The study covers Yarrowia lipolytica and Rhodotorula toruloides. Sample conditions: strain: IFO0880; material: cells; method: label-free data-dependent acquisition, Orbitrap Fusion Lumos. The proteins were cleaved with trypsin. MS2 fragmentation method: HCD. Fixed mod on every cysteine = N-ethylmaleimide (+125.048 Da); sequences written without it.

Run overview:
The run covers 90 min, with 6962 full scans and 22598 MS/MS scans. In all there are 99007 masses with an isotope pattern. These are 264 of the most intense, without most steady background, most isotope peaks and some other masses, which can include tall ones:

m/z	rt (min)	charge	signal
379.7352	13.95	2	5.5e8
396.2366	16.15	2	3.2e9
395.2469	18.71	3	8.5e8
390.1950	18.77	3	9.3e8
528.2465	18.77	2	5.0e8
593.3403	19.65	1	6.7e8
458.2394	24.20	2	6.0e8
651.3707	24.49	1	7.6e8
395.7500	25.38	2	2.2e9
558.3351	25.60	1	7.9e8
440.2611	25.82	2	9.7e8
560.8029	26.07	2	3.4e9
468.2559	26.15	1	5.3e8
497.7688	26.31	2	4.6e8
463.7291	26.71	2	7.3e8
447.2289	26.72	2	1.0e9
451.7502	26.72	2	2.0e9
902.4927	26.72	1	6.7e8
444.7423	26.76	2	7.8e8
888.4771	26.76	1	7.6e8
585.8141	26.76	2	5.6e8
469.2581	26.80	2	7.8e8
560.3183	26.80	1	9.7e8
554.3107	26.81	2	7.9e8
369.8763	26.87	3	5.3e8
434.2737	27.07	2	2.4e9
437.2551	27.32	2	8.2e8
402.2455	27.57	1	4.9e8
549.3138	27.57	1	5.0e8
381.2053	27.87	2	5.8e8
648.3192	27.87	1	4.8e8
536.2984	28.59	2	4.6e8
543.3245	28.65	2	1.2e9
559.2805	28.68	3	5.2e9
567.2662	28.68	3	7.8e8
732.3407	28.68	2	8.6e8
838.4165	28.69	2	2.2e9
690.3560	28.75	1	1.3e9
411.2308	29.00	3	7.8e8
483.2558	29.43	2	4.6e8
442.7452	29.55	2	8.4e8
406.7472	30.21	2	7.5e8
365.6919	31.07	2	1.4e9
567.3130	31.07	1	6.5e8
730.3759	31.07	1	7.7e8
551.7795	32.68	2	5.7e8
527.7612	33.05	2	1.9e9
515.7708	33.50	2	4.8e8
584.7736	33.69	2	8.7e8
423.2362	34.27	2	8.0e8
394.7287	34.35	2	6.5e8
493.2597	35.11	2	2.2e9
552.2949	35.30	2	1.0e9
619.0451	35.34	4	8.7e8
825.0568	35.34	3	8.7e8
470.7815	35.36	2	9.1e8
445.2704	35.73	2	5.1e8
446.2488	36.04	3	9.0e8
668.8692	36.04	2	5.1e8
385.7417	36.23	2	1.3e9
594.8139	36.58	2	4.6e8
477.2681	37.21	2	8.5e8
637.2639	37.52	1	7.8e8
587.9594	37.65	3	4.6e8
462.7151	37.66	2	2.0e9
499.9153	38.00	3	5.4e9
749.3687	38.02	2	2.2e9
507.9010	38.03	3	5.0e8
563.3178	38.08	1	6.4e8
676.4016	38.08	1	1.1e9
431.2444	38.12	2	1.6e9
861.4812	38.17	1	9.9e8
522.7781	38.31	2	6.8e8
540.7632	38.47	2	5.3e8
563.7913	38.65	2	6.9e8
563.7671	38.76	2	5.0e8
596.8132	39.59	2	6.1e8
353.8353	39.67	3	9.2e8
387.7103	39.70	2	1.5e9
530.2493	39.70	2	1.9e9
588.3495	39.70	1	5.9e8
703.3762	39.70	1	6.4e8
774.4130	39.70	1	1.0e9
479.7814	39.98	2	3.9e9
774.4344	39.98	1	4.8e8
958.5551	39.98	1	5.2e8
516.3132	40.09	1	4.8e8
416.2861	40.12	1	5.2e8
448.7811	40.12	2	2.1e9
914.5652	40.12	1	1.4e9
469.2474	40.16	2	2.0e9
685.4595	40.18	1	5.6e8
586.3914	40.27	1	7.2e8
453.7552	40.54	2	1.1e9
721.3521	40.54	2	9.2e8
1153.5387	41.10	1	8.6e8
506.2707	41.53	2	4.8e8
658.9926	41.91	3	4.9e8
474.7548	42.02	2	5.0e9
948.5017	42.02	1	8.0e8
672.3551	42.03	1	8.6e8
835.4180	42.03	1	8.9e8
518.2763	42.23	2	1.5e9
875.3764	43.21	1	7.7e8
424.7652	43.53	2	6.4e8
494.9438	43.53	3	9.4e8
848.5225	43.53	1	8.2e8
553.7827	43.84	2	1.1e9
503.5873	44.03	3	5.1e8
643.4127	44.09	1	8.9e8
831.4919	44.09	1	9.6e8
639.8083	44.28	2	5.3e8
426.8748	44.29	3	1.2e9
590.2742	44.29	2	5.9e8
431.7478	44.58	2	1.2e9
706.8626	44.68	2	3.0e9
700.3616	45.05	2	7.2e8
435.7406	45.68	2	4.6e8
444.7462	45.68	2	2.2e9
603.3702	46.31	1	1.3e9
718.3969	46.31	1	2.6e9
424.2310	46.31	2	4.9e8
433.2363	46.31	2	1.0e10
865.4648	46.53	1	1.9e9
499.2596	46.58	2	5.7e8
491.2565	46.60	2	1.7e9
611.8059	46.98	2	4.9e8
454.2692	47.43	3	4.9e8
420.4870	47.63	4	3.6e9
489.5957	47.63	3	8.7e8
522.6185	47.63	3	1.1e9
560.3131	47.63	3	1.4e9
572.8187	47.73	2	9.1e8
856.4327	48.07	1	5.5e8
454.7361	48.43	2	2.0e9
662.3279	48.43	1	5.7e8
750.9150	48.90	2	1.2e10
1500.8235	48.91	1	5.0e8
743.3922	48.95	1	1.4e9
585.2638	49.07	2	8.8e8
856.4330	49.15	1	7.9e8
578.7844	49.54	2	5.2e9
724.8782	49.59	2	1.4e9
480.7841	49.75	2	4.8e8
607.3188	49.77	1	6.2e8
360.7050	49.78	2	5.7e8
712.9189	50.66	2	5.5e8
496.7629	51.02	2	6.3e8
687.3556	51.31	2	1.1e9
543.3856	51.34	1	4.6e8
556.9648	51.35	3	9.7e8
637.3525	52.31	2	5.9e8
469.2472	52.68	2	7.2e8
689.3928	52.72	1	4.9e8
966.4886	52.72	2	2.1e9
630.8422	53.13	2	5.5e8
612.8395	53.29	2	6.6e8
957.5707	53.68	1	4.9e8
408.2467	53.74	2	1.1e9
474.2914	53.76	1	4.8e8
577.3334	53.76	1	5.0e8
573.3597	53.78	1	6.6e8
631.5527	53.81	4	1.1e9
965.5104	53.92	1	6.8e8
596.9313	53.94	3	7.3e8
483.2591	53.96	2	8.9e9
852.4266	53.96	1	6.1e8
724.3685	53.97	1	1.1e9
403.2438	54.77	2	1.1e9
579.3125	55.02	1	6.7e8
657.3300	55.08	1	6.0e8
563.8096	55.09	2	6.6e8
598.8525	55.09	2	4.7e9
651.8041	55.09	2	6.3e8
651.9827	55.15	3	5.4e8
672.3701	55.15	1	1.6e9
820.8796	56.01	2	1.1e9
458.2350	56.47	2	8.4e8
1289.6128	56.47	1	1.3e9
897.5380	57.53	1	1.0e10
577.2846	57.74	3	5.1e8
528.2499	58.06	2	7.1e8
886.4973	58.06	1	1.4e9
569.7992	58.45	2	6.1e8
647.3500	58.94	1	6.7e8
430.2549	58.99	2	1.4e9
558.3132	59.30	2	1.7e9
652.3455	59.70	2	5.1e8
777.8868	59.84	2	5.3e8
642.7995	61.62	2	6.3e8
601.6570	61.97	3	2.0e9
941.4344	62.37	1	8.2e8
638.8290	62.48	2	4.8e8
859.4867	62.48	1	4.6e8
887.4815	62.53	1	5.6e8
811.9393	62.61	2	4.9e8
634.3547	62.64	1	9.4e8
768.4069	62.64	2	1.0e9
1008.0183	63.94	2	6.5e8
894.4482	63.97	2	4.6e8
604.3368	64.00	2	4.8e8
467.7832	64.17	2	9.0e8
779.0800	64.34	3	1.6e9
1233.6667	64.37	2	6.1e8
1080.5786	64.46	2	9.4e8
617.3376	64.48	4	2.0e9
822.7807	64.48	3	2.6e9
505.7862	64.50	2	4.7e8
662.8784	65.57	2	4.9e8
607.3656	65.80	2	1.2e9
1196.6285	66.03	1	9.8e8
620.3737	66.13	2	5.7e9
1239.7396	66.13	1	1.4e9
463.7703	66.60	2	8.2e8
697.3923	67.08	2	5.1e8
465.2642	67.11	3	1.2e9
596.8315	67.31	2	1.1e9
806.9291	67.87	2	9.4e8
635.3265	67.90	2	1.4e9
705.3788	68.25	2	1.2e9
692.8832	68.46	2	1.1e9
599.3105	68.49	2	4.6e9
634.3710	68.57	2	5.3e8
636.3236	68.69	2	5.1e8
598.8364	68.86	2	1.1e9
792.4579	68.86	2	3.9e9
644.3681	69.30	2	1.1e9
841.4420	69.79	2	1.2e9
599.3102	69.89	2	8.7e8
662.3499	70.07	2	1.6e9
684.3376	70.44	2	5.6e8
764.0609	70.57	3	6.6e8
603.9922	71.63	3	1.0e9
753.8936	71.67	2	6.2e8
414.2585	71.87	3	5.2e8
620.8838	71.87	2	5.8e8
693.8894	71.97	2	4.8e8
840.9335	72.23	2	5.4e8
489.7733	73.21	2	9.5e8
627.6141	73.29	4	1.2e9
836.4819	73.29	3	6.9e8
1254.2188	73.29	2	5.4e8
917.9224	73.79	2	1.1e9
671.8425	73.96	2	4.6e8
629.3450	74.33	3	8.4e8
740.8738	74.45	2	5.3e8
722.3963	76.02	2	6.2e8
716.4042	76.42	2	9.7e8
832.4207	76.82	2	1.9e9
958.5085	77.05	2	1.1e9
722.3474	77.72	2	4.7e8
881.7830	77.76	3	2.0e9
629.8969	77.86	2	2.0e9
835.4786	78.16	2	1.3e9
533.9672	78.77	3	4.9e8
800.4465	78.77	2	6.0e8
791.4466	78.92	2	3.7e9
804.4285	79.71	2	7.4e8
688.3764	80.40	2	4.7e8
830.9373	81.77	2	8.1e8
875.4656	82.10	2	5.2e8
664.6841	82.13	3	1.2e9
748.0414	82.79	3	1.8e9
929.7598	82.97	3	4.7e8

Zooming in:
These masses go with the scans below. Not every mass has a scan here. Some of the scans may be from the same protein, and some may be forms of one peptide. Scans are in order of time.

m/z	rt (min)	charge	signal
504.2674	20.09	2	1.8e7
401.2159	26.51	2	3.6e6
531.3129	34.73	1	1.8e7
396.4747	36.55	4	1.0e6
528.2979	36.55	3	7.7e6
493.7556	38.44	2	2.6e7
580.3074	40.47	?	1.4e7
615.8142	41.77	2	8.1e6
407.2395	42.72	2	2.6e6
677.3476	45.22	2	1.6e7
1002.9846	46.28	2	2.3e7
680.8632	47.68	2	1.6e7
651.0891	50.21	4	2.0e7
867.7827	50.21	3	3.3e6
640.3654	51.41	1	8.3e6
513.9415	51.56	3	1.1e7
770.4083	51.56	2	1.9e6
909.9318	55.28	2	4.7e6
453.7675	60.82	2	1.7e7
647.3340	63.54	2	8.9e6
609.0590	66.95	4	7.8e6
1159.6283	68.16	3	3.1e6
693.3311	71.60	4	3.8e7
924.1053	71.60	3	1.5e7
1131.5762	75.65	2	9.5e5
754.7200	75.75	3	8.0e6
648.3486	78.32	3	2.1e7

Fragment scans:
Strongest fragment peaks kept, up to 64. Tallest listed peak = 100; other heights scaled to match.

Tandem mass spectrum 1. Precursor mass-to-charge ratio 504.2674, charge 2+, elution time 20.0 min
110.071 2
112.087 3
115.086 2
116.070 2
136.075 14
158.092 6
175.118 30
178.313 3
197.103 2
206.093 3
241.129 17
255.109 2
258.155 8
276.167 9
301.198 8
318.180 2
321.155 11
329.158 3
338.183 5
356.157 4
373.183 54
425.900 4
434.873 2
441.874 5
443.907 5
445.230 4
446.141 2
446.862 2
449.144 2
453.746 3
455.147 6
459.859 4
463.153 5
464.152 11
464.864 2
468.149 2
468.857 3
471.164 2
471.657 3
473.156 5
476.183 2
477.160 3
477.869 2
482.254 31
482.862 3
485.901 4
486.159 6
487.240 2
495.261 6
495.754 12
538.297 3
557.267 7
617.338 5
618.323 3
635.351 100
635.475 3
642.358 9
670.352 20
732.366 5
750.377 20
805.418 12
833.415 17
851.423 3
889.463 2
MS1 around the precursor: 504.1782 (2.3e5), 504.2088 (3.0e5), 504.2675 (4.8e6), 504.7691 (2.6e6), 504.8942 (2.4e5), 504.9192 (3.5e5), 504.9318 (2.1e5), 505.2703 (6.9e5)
Assigned peaks: 112.09 -> Imm-R-NH3, 136.08 -> Imm-Y, 158.09 -> y1-NH3, 175.12 -> y1, 241.13 -> b2-NH3, 258.16 -> b2, 318.18 -> y5²⁺, 321.16 -> y2-NH3, 338.18 -> y2, 356.16 -> b3-NH3, 373.18 -> b3, 445.23 -> y7-NH3²⁺, 453.75 -> y7²⁺, 495.26 -> parent-H2O²⁺, 495.75 -> parent-NH3²⁺, 538.30 -> y4, 557.27 -> b5, 617.34 -> y5-H2O, 618.32 -> y5-NH3, 635.35 -> y5, 642.36 -> a6, 670.35 -> b6, 732.37 -> y6-H2O, 750.38 -> y6, 805.42 -> a7, 833.42 -> b7
Candidate sequences:
1) TRDPSIYR | high
Source protein: linoleate 8R-lipoxygenase (FGENESH: predicted gene_11.116, A0A0K3CJB8)

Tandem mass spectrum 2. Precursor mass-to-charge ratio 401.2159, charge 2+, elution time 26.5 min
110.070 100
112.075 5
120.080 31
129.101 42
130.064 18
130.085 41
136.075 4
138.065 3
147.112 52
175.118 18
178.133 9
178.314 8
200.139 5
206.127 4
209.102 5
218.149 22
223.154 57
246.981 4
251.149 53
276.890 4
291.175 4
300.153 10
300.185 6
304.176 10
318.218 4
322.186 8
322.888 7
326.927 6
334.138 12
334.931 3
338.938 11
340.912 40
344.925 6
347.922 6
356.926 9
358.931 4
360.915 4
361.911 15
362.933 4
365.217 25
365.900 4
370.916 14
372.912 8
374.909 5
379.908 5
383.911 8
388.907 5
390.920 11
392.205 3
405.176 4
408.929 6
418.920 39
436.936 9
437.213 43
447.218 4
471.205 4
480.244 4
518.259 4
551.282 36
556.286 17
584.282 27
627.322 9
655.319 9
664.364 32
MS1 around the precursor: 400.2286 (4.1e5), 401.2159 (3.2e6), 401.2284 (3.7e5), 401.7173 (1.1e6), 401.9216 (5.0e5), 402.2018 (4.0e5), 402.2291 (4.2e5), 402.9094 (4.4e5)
Assigned peaks: 110.07 -> Imm-H, 120.08 -> Imm-F, 129.10 -> y1-H2O, 130.09 -> y1-NH3, 147.11 -> y1, 200.14 -> y2-H2O, 218.15 -> y2, 223.15 -> a2, 251.15 -> b2, 300.15 -> int. LAD, 304.18 -> b3-H2O, 322.19 -> b3, 334.14 -> int. ADF, 365.22 -> y3, 392.21 -> parent-H2O²⁺, 405.18 -> int. ADFA, 437.21 -> b4, 480.24 -> y4, 551.28 -> y5, 556.29 -> a5, 584.28 -> b5, 627.32 -> a6, 655.32 -> b6, 664.36 -> y6
Candidate sequences:
1) HLADFAK | high
Source protein: Uncharacterized protein (FGENESH: predicted gene_11.324, A0A0K3CMQ6)

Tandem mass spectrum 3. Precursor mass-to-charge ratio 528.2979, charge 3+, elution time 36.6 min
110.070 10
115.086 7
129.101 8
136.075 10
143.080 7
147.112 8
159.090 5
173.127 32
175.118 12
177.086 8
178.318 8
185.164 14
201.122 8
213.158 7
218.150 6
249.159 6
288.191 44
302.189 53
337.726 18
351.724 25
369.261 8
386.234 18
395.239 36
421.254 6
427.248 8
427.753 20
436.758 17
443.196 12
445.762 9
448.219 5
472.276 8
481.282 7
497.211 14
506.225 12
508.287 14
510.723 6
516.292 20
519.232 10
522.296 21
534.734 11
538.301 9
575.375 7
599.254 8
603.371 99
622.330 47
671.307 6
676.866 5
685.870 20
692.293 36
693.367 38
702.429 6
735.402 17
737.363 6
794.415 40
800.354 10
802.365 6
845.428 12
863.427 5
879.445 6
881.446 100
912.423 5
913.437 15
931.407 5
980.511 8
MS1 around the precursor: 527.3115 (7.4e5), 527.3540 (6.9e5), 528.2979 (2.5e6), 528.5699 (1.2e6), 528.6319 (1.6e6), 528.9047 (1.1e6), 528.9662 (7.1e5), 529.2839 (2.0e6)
Assigned peaks: 110.07 -> Imm-H, 175.12 -> y1, 185.16 -> a2, 213.16 -> b2, 302.19 -> b5²⁺, 351.72 -> b6²⁺, 369.26 -> b3, 386.23 -> b7-H2O²⁺, 395.24 -> b7²⁺, 421.25 -> y3, 436.76 -> b8-H2O²⁺, 445.76 -> b8²⁺, 448.22 -> int. NSFV, 472.28 -> b9-H2O²⁺, 481.28 -> b9²⁺, 508.29 -> y4, 522.30 -> parent-H2O³⁺, 538.30 -> b10²⁺, 575.38 -> a5, 603.37 -> b5, 622.33 -> y5, 676.87 -> y12-H2O²⁺, 685.87 -> y12²⁺, 693.37 -> y6, 735.40 -> y13²⁺, 794.42 -> y7, 863.43 -> y8-H2O, 881.45 -> y8, 980.51 -> y9
Candidate sequences:
1) LVRPHVSTANSFVR | high
Source protein: Transcription factor hoxa13 (AAT19DRAFT_8668, A0A2T0AHZ7)

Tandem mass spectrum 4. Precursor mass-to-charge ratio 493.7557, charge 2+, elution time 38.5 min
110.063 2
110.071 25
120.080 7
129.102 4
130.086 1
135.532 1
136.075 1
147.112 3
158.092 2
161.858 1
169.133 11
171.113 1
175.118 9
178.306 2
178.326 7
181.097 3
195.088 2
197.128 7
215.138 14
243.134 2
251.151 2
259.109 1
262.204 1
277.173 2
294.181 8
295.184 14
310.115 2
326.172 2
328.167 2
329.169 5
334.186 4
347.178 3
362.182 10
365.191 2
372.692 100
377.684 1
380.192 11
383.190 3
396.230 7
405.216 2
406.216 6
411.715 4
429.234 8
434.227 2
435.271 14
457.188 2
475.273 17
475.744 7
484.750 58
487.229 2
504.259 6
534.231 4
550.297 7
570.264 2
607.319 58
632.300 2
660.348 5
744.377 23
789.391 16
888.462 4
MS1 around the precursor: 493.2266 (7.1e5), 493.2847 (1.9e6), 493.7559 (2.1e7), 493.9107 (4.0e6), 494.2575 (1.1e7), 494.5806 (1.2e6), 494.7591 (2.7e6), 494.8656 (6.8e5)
Assigned peaks: 110.07 -> Imm-H, 120.08 -> Imm-F, 158.09 -> y1-NH3, 175.12 -> y1, 195.09 -> int. HG, 215.14 -> a2, 243.13 -> b2, 251.15 -> int. LH, 310.12 -> int. HGD, 362.18 -> b3-H2O, 372.69 -> y6²⁺, 380.19 -> b3, 429.23 -> y7²⁺, 435.27 -> y3, 484.75 -> parent-H2O²⁺, 534.23 -> b5-H2O, 550.30 -> y4, 607.32 -> y5, 744.38 -> y6
Candidate sequences:
1) ELHGDFLR | high
Source protein: BY PROTMAP: gi|647401296|emb|CDR47433.1| RHTO0S14e03642g1_1 [Rhodosporidium toruloides] (FGENESH: predicted gene_2.649, A0A0K3C7E0)

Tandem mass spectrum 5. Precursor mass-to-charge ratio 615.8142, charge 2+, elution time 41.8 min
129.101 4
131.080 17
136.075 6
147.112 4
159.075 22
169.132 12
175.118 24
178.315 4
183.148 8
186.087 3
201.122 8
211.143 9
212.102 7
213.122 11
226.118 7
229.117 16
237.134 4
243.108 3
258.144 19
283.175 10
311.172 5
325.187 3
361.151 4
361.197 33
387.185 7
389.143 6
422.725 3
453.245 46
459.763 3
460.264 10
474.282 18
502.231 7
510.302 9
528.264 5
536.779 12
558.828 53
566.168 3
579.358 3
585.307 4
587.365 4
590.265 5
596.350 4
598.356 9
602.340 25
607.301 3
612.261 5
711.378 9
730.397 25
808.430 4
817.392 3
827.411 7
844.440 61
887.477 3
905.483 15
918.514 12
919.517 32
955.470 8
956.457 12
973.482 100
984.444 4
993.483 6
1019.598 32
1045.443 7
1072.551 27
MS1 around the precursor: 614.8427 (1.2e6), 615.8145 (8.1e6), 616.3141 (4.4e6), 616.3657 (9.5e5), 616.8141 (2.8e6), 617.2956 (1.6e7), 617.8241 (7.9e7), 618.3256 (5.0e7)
Assigned peaks: 131.08 -> a2, 159.08 -> b2, 175.12 -> y1, 201.12 -> int. VE-CO, 229.12 -> int. VE, 243.11 -> int. NQ, 258.14 -> b3, 361.20 -> y2, 387.19 -> b4, 422.73 -> y6²⁺, 474.28 -> y3, 528.26 -> y8-NH3²⁺, 536.78 -> y8²⁺, 585.31 -> y4-NH3, 602.34 -> y4, 607.30 -> parent-NH3²⁺, 612.26 -> b6-NH3, 730.40 -> y5, 827.41 -> y6-NH3, 844.44 -> y6, 955.47 -> y7-H2O, 956.46 -> y7-NH3, 973.48 -> y7, 1072.55 -> y8
Candidate sequences:
1) SAVENQQLWR | high
Source protein: BY PROTMAP: gi|647401296|emb|CDR47433.1| RHTO0S14e03642g1_1 [Rhodosporidium toruloides] (FGENESH: predicted gene_2.649, A0A0K3C7E0)

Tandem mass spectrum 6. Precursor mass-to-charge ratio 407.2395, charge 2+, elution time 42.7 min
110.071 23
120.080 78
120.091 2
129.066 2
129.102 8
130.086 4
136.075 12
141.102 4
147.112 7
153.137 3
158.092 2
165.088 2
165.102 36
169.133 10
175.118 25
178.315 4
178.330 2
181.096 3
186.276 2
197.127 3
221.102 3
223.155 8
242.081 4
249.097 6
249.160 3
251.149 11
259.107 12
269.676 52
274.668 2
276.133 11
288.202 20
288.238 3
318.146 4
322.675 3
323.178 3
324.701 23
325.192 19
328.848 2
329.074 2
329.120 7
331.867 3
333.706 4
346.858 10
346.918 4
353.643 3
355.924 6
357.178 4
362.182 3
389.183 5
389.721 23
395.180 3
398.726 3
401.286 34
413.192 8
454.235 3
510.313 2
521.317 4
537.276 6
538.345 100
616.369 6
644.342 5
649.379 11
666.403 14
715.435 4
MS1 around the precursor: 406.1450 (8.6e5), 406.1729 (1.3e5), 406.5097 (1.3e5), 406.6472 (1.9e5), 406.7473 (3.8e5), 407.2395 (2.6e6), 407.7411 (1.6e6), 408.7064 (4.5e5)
Assigned peaks: 110.07 -> Imm-H, 120.08 -> Imm-F, 129.07 -> b2, 158.09 -> y1-NH3, 175.12 -> y1, 223.16 -> int. HL-CO, 251.15 -> int. HL, 269.68 -> y4²⁺, 276.13 -> b3, 288.20 -> y2, 395.18 -> b4-H2O, 398.73 -> parent-NH3²⁺, 401.29 -> y3, 413.19 -> b4, 521.32 -> y4-NH3, 538.35 -> y4
Candidate sequences:
1) GAFHLLR | fairly high
Source protein: a variant or close relative of Bifunctional lycopene cyclase/phytoene synthase (AAT19DRAFT_8589, A0A2T0AHN0)

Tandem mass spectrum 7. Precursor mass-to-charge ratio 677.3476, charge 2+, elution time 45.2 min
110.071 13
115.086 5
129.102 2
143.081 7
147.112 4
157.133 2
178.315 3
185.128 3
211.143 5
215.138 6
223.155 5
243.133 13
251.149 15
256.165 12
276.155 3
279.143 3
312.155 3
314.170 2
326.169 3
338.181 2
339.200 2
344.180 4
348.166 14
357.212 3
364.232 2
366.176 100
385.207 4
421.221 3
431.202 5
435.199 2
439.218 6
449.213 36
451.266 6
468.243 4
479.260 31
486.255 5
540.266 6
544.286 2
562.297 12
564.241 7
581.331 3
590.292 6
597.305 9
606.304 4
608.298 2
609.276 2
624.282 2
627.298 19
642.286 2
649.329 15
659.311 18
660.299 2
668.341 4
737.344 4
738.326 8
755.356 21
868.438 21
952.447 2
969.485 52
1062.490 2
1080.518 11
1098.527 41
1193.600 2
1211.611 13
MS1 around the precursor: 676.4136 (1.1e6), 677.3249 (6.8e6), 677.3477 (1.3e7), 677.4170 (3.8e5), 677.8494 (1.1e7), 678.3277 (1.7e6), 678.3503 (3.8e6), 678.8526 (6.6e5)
Assigned peaks: 115.09 -> a2, 129.10 -> y1-H2O, 143.08 -> b2, 147.11 -> y1, 157.13 -> int. AL-CO, 185.13 -> int. AL, 215.14 -> int. TL, 243.13 -> int. LE, 256.17 -> b3, 276.16 -> y2, 314.17 -> int. ALE, 326.17 -> int. LET-H2O, 344.18 -> int. LET, 357.21 -> a4, 385.21 -> b4, 439.22 -> y3, 468.24 -> b5-H2O, 486.26 -> b5, 540.27 -> y4, 581.33 -> b6-H2O, 597.31 -> y10-H2O²⁺, 606.30 -> y10²⁺, 627.30 -> y5, 668.34 -> parent-H2O²⁺, 737.34 -> y6-H2O, 738.33 -> y6-NH3, 755.36 -> y6, 868.44 -> y7, 969.49 -> y8, 1080.52 -> y9-H2O, 1098.53 -> y9, 1193.60 -> y10-H2O, 1211.61 -> y10
Candidate sequences:
1) AALETLQSTYEK | high
Source protein: Transcription factor hoxa13 (AAT19DRAFT_8668, A0A2T0AHZ7)

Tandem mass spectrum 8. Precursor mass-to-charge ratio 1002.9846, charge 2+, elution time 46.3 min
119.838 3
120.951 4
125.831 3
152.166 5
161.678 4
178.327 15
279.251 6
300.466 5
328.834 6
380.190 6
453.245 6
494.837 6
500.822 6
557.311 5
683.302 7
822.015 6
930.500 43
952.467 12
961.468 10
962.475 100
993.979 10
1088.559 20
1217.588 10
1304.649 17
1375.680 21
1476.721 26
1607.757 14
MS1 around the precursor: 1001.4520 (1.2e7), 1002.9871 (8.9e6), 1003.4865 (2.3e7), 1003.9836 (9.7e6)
Assigned peaks: 380.19 -> b5-H2O, 930.50 -> y10, 952.47 -> y21²⁺, 993.98 -> parent-H2O²⁺, 1088.56 -> y12, 1304.65 -> y14, 1375.68 -> y15, 1476.72 -> y16, 1607.76 -> y17
Candidate sequences:
1) TPGAAMTASESAPTGLAASTGR | fairly high
Source protein: FGENESH: predicted gene_10.166 protein (FGENESH: predicted gene_10.166, A0A0K3CKJ8)

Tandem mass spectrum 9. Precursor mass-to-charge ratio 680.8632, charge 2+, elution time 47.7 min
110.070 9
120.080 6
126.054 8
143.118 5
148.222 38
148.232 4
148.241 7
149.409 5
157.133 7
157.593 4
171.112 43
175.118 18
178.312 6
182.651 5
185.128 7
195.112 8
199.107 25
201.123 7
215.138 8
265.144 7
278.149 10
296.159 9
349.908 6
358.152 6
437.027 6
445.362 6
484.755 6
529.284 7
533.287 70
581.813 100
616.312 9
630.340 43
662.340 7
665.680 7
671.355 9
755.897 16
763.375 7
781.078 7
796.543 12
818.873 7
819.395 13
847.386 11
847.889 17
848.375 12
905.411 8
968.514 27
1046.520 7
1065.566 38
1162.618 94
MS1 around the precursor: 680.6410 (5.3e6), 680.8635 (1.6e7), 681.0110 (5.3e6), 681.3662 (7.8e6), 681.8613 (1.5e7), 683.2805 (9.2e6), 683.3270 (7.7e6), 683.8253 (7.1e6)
Assigned peaks: 171.11 -> a2, 175.12 -> y1, 195.11 -> int. PP, 199.11 -> b2, 201.12 -> int. SI, 278.15 -> b3-H2O, 296.16 -> b3, 484.76 -> y9²⁺, 533.29 -> y10²⁺, 581.81 -> y11²⁺, 630.34 -> y12²⁺, 968.51 -> y9, 1065.57 -> y10, 1162.62 -> y11
Candidate sequences:
1) TPPPPSINGPLDR | fairly high
Source protein: BY PROTMAP: gi|647401296|emb|CDR47433.1| RHTO0S14e03642g1_1 [Rhodosporidium toruloides] (FGENESH: predicted gene_2.649, A0A0K3C7E0)

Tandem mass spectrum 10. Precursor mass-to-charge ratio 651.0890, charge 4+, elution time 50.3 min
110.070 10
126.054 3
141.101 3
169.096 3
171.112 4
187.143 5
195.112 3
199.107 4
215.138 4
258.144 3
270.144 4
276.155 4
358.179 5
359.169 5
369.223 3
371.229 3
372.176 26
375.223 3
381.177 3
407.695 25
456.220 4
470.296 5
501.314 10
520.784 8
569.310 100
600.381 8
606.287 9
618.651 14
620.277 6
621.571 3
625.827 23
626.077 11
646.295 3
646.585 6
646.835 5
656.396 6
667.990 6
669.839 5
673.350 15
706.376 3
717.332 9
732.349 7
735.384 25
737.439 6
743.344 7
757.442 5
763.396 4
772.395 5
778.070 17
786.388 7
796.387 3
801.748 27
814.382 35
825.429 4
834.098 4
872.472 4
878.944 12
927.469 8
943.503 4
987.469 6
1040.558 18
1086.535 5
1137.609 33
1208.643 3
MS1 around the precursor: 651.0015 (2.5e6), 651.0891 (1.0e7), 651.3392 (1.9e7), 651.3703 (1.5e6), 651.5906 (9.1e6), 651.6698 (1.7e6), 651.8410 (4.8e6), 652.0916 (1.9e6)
Assigned peaks: 110.07 -> Imm-H, 171.11 -> a2, 199.11 -> b2, 270.14 -> b3, 369.22 -> y7²⁺, 381.18 -> b4-NH3, 501.31 -> y5, 600.38 -> y6, 625.83 -> y24⁴⁺, 626.08 -> y24⁴⁺ M+1, 646.59 -> parent-H2O⁴⁺, 646.84 -> parent-NH3⁴⁺, 667.99 -> b19³⁺, 669.84 -> y13²⁺, 673.35 -> y19³⁺, 706.38 -> y20³⁺, 735.38 -> y21³⁺, 737.44 -> y7, 778.07 -> y22³⁺, 801.75 -> y23³⁺, 825.43 -> y16²⁺, 834.10 -> y24³⁺
Candidate sequences:
1) TPAQSVPRDPTLSEAENAHVLAAAR | fairly high
Source protein: Bifunctional lycopene cyclase/phytoene synthase (AAT19DRAFT_8589, A0A2T0AHN0)

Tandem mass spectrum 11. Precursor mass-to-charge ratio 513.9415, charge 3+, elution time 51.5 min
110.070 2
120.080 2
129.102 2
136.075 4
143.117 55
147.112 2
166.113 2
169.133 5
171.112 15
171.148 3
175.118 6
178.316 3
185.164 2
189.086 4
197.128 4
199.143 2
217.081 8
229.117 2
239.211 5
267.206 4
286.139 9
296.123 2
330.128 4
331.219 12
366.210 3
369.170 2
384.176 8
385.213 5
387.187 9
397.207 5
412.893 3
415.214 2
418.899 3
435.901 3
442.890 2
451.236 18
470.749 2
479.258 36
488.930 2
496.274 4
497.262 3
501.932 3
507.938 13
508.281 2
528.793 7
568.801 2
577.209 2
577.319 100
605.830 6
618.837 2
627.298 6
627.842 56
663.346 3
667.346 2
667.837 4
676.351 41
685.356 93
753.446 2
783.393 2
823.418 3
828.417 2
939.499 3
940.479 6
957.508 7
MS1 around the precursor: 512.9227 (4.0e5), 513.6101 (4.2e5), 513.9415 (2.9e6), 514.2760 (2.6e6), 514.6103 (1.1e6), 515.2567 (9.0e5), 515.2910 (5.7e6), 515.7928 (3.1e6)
Assigned peaks: 143.12 -> a2, 166.11 -> y2²⁺, 169.13 -> int. PV-CO, 171.11 -> b2, 175.12 -> y1, 189.09 -> int. DT-CO, 197.13 -> int. PV, 217.08 -> int. DT, 229.12 -> int. LD, 286.14 -> b3, 331.22 -> y2, 366.21 -> y6²⁺, 387.19 -> b4, 415.21 -> int. ELTA, 418.90 -> y11³⁺, 470.75 -> y8-NH3²⁺, 479.26 -> y8²⁺, 507.94 -> parent-H2O³⁺, 528.79 -> y9²⁺, 568.80 -> y10-NH3²⁺, 577.32 -> y10²⁺, 618.84 -> y11-H2O²⁺, 627.30 -> int. PELTAD, 627.84 -> y11²⁺, 676.35 -> y12-H2O²⁺, 685.36 -> y12²⁺, 939.50 -> y8-H2O, 940.48 -> y8-NH3, 957.51 -> y8
Candidate sequences:
1) GLDTPVPELTADRR | high
Source protein: Bifunctional lycopene cyclase/phytoene synthase (AAT19DRAFT_8589, A0A2T0AHN0)

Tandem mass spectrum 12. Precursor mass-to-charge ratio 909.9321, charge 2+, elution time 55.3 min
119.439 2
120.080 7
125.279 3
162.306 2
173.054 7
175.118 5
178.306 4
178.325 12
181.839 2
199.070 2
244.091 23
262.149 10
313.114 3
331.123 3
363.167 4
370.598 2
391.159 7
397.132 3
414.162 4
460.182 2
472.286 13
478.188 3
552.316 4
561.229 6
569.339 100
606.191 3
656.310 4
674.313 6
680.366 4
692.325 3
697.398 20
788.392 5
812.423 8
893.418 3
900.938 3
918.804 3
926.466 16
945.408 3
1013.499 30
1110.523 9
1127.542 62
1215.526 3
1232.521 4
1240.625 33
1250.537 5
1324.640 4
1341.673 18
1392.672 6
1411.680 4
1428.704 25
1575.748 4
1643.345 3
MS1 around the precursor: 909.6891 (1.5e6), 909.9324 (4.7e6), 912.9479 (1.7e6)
Assigned peaks: 120.08 -> Imm-F, 173.05 -> b2, 175.12 -> y1, 244.09 -> b3, 262.15 -> y2, 363.17 -> a4, 391.16 -> b4, 460.18 -> b5-H2O, 472.29 -> y4, 478.19 -> b5, 552.32 -> y5-NH3, 561.23 -> b6-H2O, 569.34 -> y5, 674.31 -> b7-H2O, 680.37 -> y6-NH3, 692.33 -> b7, 697.40 -> y6, 788.39 -> y14²⁺, 812.42 -> y7, 926.47 -> y8, 1013.50 -> y9, 1110.52 -> y10-NH3, 1127.54 -> y10, 1232.52 -> b12-H2O, 1240.63 -> y11, 1250.54 -> b12, 1324.64 -> y12-NH3, 1341.67 -> y12, 1411.68 -> y13-NH3, 1428.70 -> y13
Candidate sequences:
1) DGAFSTLNSNDQPPLSR | high
Source protein: Uncharacterized protein (FGENESH: predicted gene_11.324, A0A0K3CMQ6)

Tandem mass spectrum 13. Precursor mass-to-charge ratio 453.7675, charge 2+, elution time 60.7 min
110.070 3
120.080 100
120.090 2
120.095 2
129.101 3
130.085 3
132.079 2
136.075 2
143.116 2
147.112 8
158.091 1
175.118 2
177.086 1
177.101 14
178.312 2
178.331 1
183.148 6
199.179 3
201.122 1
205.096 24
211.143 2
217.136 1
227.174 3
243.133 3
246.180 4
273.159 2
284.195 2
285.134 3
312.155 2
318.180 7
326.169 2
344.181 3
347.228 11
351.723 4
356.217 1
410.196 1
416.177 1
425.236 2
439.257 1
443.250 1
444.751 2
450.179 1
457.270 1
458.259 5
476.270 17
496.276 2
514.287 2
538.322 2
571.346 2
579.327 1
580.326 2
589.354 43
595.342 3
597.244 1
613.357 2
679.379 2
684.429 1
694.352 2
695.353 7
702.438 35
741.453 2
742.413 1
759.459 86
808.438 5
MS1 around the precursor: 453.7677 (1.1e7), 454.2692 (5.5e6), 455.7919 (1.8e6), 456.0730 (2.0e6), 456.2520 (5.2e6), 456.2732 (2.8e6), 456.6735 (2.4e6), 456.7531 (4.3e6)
Assigned peaks: 120.08 -> Imm-F, 129.10 -> y1-H2O, 130.09 -> y1-NH3, 147.11 -> y1, 177.10 -> a2, 199.18 -> int. LL-CO, 201.12 -> int. TV, 205.10 -> b2, 227.17 -> int. LL, 243.13 -> int. LE, 246.18 -> y2, 284.20 -> int. GLL, 318.18 -> b3, 326.17 -> int. LET-H2O, 344.18 -> int. LET, 347.23 -> y3, 351.72 -> y6²⁺, 356.22 -> int. LLE, 443.25 -> int. LETV, 458.26 -> y4-H2O, 476.27 -> y4, 571.35 -> y5-H2O, 589.35 -> y5, 684.43 -> y6-H2O, 702.44 -> y6, 741.45 -> y7-H2O, 742.41 -> b7-H2O, 759.46 -> y7
Candidate sequences:
1) FGLLETVK | high
Source protein: Regulator of Vps4 activity in the MVB pathway-domain containing protein (FGENESH: predicted gene_1.673, A0A0K3C885)

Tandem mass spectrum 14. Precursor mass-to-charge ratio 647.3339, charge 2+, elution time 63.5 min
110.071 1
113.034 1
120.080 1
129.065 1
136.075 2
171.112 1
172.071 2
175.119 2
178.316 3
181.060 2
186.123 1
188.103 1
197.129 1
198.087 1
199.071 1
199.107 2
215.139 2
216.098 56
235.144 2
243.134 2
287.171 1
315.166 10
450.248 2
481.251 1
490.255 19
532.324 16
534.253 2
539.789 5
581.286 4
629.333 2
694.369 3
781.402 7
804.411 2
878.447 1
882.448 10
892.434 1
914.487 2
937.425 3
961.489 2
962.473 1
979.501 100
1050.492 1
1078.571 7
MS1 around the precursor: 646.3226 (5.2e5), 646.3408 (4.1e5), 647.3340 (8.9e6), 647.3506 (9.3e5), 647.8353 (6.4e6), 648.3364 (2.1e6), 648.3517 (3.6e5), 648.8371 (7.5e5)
Assigned peaks: 120.08 -> Imm-F, 171.11 -> int. PT-CO, 175.12 -> y1, 188.10 -> a2, 197.13 -> int. VP, 198.09 -> b2-H2O, 199.07 -> b2-NH3, 199.11 -> int. PT, 216.10 -> b2, 287.17 -> a3, 315.17 -> b3, 450.25 -> y3, 481.25 -> y8-H2O²⁺, 490.26 -> y8²⁺, 539.79 -> y9²⁺, 581.29 -> y4, 694.37 -> y5, 781.40 -> y6, 882.45 -> y7, 961.49 -> y8-H2O, 962.47 -> y8-NH3, 979.50 -> y8, 1078.57 -> y9
Candidate sequences:
1) TNVPTSLMQFR | high
Source protein: Putative flavin dependent monooxygenase (FGENESH: predicted gene_7.235, A0A0K3CE21)

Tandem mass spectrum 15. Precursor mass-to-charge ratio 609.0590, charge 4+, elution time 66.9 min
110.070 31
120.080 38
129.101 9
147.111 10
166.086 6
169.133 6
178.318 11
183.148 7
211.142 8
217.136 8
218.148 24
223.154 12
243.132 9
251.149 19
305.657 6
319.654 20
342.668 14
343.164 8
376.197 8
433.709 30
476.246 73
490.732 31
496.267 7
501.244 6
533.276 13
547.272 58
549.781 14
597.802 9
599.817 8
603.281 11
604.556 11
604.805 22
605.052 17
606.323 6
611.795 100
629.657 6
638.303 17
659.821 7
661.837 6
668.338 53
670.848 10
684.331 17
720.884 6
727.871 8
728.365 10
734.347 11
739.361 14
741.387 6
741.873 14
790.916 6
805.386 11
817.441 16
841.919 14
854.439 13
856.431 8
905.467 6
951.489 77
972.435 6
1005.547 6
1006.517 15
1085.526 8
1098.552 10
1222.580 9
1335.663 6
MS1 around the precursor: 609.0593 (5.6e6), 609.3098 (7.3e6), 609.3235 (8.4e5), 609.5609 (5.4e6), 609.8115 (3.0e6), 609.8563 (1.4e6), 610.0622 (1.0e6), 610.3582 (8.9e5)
Assigned peaks: 110.07 -> Imm-H, 120.08 -> Imm-F, 129.10 -> y1-H2O, 147.11 -> y1, 218.15 -> y2, 223.15 -> a2, 243.13 -> int. LE, 251.15 -> b2, 319.65 -> b5²⁺, 342.67 -> y6²⁺, 376.20 -> b6²⁺, 433.71 -> b7²⁺, 476.25 -> y9²⁺, 490.73 -> b8²⁺, 501.24 -> b4, 547.27 -> y5, 549.78 -> y10²⁺, 597.80 -> y11-NH3²⁺, 603.28 -> b10-NH3²⁺, 604.56 -> parent-H2O⁴⁺, 604.81 -> parent-NH3⁴⁺, 605.05 -> parent-NH3⁴⁺ M+1, 606.32 -> y11²⁺, 611.80 -> b10²⁺, 629.66 -> b16³⁺, 638.30 -> b5, 659.82 -> b11-NH3²⁺, 661.84 -> y12-H2O²⁺, 668.34 -> b11²⁺, 670.85 -> y12²⁺, 684.33 -> y6, 728.37 -> y19³⁺, 739.36 -> b19³⁺, 741.87 -> b12²⁺, 841.92 -> y15²⁺, 854.44 -> y8, 951.49 -> y9, 1098.55 -> y10, 1222.58 -> b10, 1335.66 -> b11
Candidate sequences:
1) HLYSHIDNLELFPGLHAEEAK | high
Source protein: linoleate 8R-lipoxygenase (FGENESH: predicted gene_11.116, A0A0K3CJB8)

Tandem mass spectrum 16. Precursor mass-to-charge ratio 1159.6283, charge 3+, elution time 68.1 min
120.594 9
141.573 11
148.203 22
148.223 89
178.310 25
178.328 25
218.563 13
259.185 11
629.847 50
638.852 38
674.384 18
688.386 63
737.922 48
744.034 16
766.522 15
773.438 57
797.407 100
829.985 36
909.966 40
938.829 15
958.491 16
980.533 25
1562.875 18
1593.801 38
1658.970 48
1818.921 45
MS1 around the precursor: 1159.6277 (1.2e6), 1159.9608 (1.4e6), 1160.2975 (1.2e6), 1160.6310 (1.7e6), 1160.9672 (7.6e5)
Assigned peaks: 629.85 -> b13-H2O²⁺, 638.85 -> b13²⁺, 688.39 -> b14²⁺, 737.92 -> b15²⁺, 773.44 -> b16²⁺, 797.41 -> y17²⁺, 829.99 -> b17²⁺, 909.97 -> y19²⁺, 980.53 -> y10, 1593.80 -> y17, 1658.97 -> b17, 1818.92 -> y19
Candidate sequences:
1) RALPTPPTQAATAVVALPQPPSSASSPPSAPVSPTK | low
Source protein: FGENESH: predicted gene_10.166 protein (FGENESH: predicted gene_10.166, A0A0K3CKJ8), if the peptide is right

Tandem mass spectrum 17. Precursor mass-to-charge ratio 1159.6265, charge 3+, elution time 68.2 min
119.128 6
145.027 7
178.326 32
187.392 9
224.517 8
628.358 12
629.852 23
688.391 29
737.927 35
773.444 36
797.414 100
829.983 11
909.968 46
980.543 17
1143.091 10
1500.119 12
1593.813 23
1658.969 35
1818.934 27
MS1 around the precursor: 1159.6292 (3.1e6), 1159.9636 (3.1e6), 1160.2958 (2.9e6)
Assigned peaks: 628.36 -> y6, 629.85 -> b13-H2O²⁺, 688.39 -> b14²⁺, 737.93 -> b15²⁺, 773.44 -> b16²⁺, 797.41 -> y17²⁺, 829.98 -> b17²⁺, 909.97 -> y19²⁺, 980.54 -> y10, 1593.81 -> y17, 1658.97 -> b17, 1818.93 -> y19
Candidate sequences:
1) RALPTPPTQAATAVVALPQPPSSASSPPSAPVSPTK | low
Source protein: FGENESH: predicted gene_10.166 protein (FGENESH: predicted gene_10.166, A0A0K3CKJ8), if the peptide is right

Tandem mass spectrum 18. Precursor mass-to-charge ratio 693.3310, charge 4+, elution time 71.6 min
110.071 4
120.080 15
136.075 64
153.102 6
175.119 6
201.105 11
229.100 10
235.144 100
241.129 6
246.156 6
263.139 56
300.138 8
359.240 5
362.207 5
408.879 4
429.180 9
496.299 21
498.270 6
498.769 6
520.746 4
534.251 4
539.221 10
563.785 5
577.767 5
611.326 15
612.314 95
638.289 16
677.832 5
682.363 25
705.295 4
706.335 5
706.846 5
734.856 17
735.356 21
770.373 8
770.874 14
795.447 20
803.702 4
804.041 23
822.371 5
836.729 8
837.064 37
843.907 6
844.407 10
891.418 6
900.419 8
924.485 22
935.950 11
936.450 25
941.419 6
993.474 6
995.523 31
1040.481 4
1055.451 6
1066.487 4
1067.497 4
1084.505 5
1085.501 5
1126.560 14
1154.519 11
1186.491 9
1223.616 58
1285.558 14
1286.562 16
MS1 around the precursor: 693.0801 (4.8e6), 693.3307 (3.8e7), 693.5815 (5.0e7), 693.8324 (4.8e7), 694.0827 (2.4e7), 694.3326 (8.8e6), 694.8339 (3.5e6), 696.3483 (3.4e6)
Assigned peaks: 110.07 -> Imm-H, 120.08 -> Imm-F, 136.08 -> Imm-Y, 175.12 -> y1, 201.11 -> int. MP-CO, 229.10 -> int. MP, 235.14 -> a2, 246.16 -> y2, 263.14 -> b2, 300.14 -> int. PMA, 359.24 -> y3, 362.21 -> b3, 429.18 -> int. PMAE, 496.30 -> y4, 498.27 -> y9²⁺, 498.77 -> y9²⁺ M+1, 563.79 -> y10²⁺, 611.33 -> y5, 612.31 -> y11²⁺, 677.83 -> y12²⁺, 682.36 -> y6, 734.86 -> y14²⁺, 735.36 -> y14²⁺ M+1, 770.37 -> y15²⁺, 770.87 -> y15²⁺ M+1, 795.45 -> y7, 803.70 -> y23³⁺, 836.73 -> y24³⁺, 843.91 -> y16²⁺, 844.41 -> y16²⁺ M+1, 900.42 -> b8, 924.49 -> y8, 935.95 -> y18²⁺, 995.52 -> y9, 1066.49 -> b10-H2O, 1067.50 -> b10-H2O M+1, 1084.51 -> b10, 1085.50 -> b10 M+1, 1126.56 -> y10, 1223.62 -> y11
Candidate sequences:
1) VYVGETHNPSFAGGMPMAELADHIAR | high
Source protein: glutathione-specific gamma-glutamylcyclotransferase (AAT19DRAFT_11670, A0A2S9ZW84)

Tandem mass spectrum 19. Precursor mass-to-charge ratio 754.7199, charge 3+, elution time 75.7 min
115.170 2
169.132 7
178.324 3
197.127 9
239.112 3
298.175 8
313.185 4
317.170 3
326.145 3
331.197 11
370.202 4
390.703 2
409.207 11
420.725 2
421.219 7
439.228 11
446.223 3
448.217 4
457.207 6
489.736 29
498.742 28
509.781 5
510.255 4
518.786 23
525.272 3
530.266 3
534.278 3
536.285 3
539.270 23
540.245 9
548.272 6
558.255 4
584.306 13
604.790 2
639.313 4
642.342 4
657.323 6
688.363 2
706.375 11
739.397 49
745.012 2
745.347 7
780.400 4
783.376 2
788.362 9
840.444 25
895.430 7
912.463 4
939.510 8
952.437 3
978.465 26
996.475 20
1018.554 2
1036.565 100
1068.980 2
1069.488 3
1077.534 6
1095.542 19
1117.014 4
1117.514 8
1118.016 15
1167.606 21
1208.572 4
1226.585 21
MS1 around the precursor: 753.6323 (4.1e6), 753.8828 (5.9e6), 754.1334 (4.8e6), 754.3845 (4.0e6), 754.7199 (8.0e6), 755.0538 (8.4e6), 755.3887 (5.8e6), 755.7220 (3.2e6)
Assigned peaks: 169.13 -> int. PV-CO, 197.13 -> int. PV, 239.11 -> b2, 298.18 -> int. SIP, 313.19 -> y3-H2O, 317.17 -> b6²⁺, 326.15 -> b3, 331.20 -> y3, 370.20 -> y7²⁺, 390.70 -> b7²⁺, 409.21 -> int. PPVD, 420.73 -> y8²⁺, 421.22 -> b4-H2O, 439.23 -> b4, 446.22 -> y4, 448.22 -> b8²⁺, 457.21 -> int. PPFD, 489.74 -> b9-H2O²⁺, 498.74 -> b9²⁺, 509.78 -> y10-H2O²⁺, 518.79 -> y10²⁺, 536.29 -> b5, 539.27 -> b10-H2O²⁺, 548.27 -> b10²⁺, 558.26 -> int. PPFDT, 584.31 -> y11²⁺, 604.79 -> b11-H2O²⁺, 642.34 -> y6, 657.32 -> int. PPFDTV, 739.40 -> y7, 780.40 -> b7, 840.44 -> y8, 895.43 -> b8, 912.46 -> y17²⁺, 939.51 -> y9, 978.47 -> b9-H2O, 996.48 -> b9, 1018.55 -> y10-H2O, 1036.57 -> y10, 1077.53 -> b10-H2O, 1095.54 -> b10, 1167.61 -> y11, 1208.57 -> b11-H2O, 1226.59 -> b11
Candidate sequences:
1) THSIPPFDTVMPVTPPVDPSK | high
Source protein: Regulator of Vps4 activity in the MVB pathway-domain containing protein (FGENESH: predicted gene_1.673, A0A0K3C885)

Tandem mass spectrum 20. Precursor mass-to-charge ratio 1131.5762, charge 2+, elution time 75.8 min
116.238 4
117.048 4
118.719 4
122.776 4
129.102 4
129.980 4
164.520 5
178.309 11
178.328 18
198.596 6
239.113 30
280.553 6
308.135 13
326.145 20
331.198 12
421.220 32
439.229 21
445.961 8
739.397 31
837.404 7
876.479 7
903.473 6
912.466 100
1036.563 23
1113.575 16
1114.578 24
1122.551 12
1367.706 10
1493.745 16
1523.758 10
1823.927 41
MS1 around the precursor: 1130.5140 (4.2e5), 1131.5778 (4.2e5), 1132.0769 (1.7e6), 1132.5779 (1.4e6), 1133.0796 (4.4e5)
The same neutral mass as scan 19, at another charge and at about the same time. The peaks in common include that scan's b2, b3, b4, y3, y7, y10 and y17²⁺.
Assigned peaks: 129.10 -> y1-H2O, 239.11 -> b2, 308.14 -> b3-H2O, 326.15 -> b3, 331.20 -> y3, 421.22 -> b4-H2O, 439.23 -> b4, 739.40 -> y7, 912.47 -> y17²⁺, 1036.56 -> y10, 1367.71 -> y13, 1523.76 -> b14, 1823.93 -> y17
Candidate sequences:
1) THSIPPFDTVMPVTPPVDPSK | fairly high
Source protein: Regulator of Vps4 activity in the MVB pathway-domain containing protein (FGENESH: predicted gene_1.673, A0A0K3C885)

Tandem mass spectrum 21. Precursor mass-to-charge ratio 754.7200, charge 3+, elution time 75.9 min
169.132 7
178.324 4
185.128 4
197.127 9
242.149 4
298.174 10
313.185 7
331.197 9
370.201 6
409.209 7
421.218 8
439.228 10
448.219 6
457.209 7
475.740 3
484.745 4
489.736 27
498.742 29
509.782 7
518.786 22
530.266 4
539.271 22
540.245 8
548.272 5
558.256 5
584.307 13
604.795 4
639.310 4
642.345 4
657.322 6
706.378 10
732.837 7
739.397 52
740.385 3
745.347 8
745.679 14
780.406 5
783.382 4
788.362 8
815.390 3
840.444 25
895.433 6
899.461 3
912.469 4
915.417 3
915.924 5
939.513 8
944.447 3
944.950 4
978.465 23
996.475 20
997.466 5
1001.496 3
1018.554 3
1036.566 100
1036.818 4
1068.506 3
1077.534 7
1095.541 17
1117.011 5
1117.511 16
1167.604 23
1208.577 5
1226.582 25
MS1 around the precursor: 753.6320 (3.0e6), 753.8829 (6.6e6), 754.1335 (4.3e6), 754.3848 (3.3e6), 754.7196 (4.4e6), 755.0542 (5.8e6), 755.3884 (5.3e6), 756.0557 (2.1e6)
Same precursor as scan 19 and at about the same time. Recurring here: that scan's y7²⁺, y8, y9, y10, y10²⁺, y11, y11²⁺ and y17²⁺.
Assigned peaks: 169.13 -> int. PV-CO, 197.13 -> int. PV, 298.17 -> int. SIP, 313.19 -> y3-H2O, 331.20 -> y3, 370.20 -> y7²⁺, 409.21 -> int. PPVD, 421.22 -> b4-H2O, 439.23 -> b4, 448.22 -> b8²⁺, 457.21 -> int. PPFD, 489.74 -> b9-H2O²⁺, 498.74 -> b9²⁺, 509.78 -> y10-H2O²⁺, 518.79 -> y10²⁺, 539.27 -> b10-H2O²⁺, 548.27 -> b10²⁺, 558.26 -> int. PPFDT, 584.31 -> y11²⁺, 604.80 -> b11-H2O²⁺, 642.35 -> y6, 657.32 -> int. PPFDTV, 739.40 -> y7, 780.41 -> b7, 840.44 -> y8, 895.43 -> b8, 912.47 -> y17²⁺, 939.51 -> y9, 978.47 -> b9-H2O, 996.48 -> b9, 1018.55 -> y10-H2O, 1036.57 -> y10, 1077.53 -> b10-H2O, 1095.54 -> b10, 1167.60 -> y11, 1208.58 -> b11-H2O, 1226.58 -> b11
Candidate sequences:
1) THSIPPFDTVMPVTPPVDPSK | high
Source protein: Regulator of Vps4 activity in the MVB pathway-domain containing protein (FGENESH: predicted gene_1.673, A0A0K3C885)

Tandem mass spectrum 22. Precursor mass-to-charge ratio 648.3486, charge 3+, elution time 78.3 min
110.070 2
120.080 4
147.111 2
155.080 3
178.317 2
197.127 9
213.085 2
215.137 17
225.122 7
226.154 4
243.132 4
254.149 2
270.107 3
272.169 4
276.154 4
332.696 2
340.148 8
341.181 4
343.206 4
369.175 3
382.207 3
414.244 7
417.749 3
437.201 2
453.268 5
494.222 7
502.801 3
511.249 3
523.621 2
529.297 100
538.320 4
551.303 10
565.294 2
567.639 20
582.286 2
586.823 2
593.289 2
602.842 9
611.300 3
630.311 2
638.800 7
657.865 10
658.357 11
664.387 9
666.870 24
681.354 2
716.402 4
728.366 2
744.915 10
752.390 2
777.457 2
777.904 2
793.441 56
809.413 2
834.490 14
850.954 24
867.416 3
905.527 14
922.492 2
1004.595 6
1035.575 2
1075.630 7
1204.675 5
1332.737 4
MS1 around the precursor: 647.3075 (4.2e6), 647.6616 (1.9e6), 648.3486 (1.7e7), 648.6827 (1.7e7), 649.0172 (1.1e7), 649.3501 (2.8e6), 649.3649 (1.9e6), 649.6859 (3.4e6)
Assigned peaks: 110.07 -> Imm-H, 155.08 -> int. PG, 213.09 -> int. DP, 215.14 -> a2, 225.12 -> b2-H2O, 243.13 -> b2, 254.15 -> int. PGV, 270.11 -> int. DPG, 272.17 -> y2, 276.15 -> y5²⁺, 332.70 -> y6²⁺, 340.15 -> b3-H2O, 343.21 -> y3, 369.18 -> int. DPGV, 382.21 -> int. PGVQ, 414.24 -> y4, 417.75 -> y8²⁺, 437.20 -> b4-H2O, 453.27 -> y9²⁺, 494.22 -> b5-H2O, 502.80 -> y10²⁺, 511.25 -> int. PGVQE, 529.30 -> y16³⁺, 538.32 -> y11²⁺, 551.30 -> y5, 567.64 -> y17³⁺, 582.29 -> int. PGVQEA, 593.29 -> b6-H2O, 602.84 -> y12²⁺, 611.30 -> b6, 657.87 -> y13-H2O²⁺, 658.36 -> y13-NH3²⁺, 664.39 -> y6, 666.87 -> y13²⁺, 716.40 -> y14²⁺, 744.92 -> y15²⁺, 793.44 -> y16²⁺, 834.49 -> y8, 850.95 -> y17²⁺, 905.53 -> y9, 1004.60 -> y10, 1075.63 -> y11, 1204.68 -> y12, 1332.74 -> y13
Candidate sequences:
1) EIDPGVQEAVAGIIHAAPR | high
Source protein: Regulator of Vps4 activity in the MVB pathway-domain containing protein (FGENESH: predicted gene_1.673, A0A0K3C885)

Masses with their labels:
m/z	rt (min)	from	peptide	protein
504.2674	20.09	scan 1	TRDPSIYR	linoleate 8R-lipoxygenase (A0A0K3CJB8)
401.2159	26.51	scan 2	HLADFAK	Uncharacterized protein (A0A0K3CMQ6)
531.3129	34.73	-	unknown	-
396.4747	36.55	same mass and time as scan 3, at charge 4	LVRPHVSTANSFVR	Transcription factor hoxa13 (A0A2T0AHZ7)
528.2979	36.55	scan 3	LVRPHVSTANSFVR	Transcription factor hoxa13 (A0A2T0AHZ7)
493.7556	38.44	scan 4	ELHGDFLR	BY PROTMAP: gi|647401296|emb|CDR47433.1| RHTO0S14e03642g1_1 [Rhodosporidium toruloides] (A0A0K3C7E0)
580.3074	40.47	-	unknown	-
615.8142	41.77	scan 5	SAVENQQLWR	BY PROTMAP: gi|647401296|emb|CDR47433.1| RHTO0S14e03642g1_1 [Rhodosporidium toruloides] (A0A0K3C7E0)
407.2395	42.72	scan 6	GAFHLLR	a variant or close relative of Bifunctional lycopene cyclase/phytoene synthase (A0A2T0AHN0)
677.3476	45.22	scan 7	AALETLQSTYEK	Transcription factor hoxa13 (A0A2T0AHZ7)
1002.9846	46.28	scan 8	TPGAAMTASESAPTGLAASTGR	FGENESH: predicted gene_10.166 protein (A0A0K3CKJ8)
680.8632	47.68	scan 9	TPPPPSINGPLDR	BY PROTMAP: gi|647401296|emb|CDR47433.1| RHTO0S14e03642g1_1 [Rhodosporidium toruloides] (A0A0K3C7E0)
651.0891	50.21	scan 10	TPAQSVPRDPTLSEAENAHVLAAAR	Bifunctional lycopene cyclase/phytoene synthase (A0A2T0AHN0)
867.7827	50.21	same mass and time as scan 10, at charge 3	TPAQSVPRDPTLSEAENAHVLAAAR	Bifunctional lycopene cyclase/phytoene synthase (A0A2T0AHN0)
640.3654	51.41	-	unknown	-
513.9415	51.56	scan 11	GLDTPVPELTADRR	Bifunctional lycopene cyclase/phytoene synthase (A0A2T0AHN0)
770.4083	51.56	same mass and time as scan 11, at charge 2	GLDTPVPELTADRR	Bifunctional lycopene cyclase/phytoene synthase (A0A2T0AHN0)
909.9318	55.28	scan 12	DGAFSTLNSNDQPPLSR	Uncharacterized protein (A0A0K3CMQ6)
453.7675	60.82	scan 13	FGLLETVK	Regulator of Vps4 activity in the MVB pathway-domain containing protein (A0A0K3C885)
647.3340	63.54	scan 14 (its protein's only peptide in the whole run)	TNVPTSLMQFR	Putative flavin dependent monooxygenase (A0A0K3CE21) (rests on one peptide)
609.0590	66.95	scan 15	HLYSHIDNLELFPGLHAEEAK	linoleate 8R-lipoxygenase (A0A0K3CJB8)
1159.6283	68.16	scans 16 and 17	RALPTPPTQAATAVVALPQPPSSASSPPSAPVSPTK (uncertain)	FGENESH: predicted gene_10.166 protein (A0A0K3CKJ8), if the peptide is right
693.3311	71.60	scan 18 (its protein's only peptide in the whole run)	VYVGETHNPSFAGGMPMAELADHIAR	glutathione-specific gamma-glutamylcyclotransferase (A0A2S9ZW84) (rests on one peptide)
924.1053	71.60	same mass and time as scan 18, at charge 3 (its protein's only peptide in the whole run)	VYVGETHNPSFAGGMPMAELADHIAR	glutathione-specific gamma-glutamylcyclotransferase (A0A2S9ZW84) (rests on one peptide)
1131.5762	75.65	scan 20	THSIPPFDTVMPVTPPVDPSK	Regulator of Vps4 activity in the MVB pathway-domain containing protein (A0A0K3C885)
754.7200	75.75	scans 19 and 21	THSIPPFDTVMPVTPPVDPSK	Regulator of Vps4 activity in the MVB pathway-domain containing protein (A0A0K3C885)
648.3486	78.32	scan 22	EIDPGVQEAVAGIIHAAPR	Regulator of Vps4 activity in the MVB pathway-domain containing protein (A0A0K3C885)

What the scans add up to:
- Scans 1 and 15: 2 peptides of linoleate 8R-lipoxygenase (FGENESH: predicted gene_11.116, A0A0K3CJB8). These scans cover residues 546-566 and 1022-1029 of its 1107 residues.
- Scans 2 and 12: 2 peptides of Uncharacterized protein (FGENESH: predicted gene_11.324, A0A0K3CMQ6). These scans cover residues 272-278 and 464-480 of its 741 residues.
- Scans 3 and 7: 2 peptides of Transcription factor hoxa13 (AAT19DRAFT_8668, A0A2T0AHZ7). These scans cover residues 190-203 and 442-453 of its 1104 residues.
- Scans 4, 5 and 9: 3 peptides of BY PROTMAP: gi|647401296|emb|CDR47433.1| RHTO0S14e03642g1_1 [Rhodosporidium toruloides] (FGENESH: predicted gene_2.649, A0A0K3C7E0). These scans cover residues 56-65, 263-275 and 1052-1059 of its 1267 residues.
- Scans 6, 10 and 11: 3 peptides of Bifunctional lycopene cyclase/phytoene synthase (AAT19DRAFT_8589, A0A2T0AHN0) or of its close relatives.
- Scans 13, 19, 20, 21 and 22: 3 peptides of Regulator of Vps4 activity in the MVB pathway-domain containing protein (FGENESH: predicted gene_1.673, A0A0K3C885). These scans cover residues 209-235 and 333-353 of its 409 residues.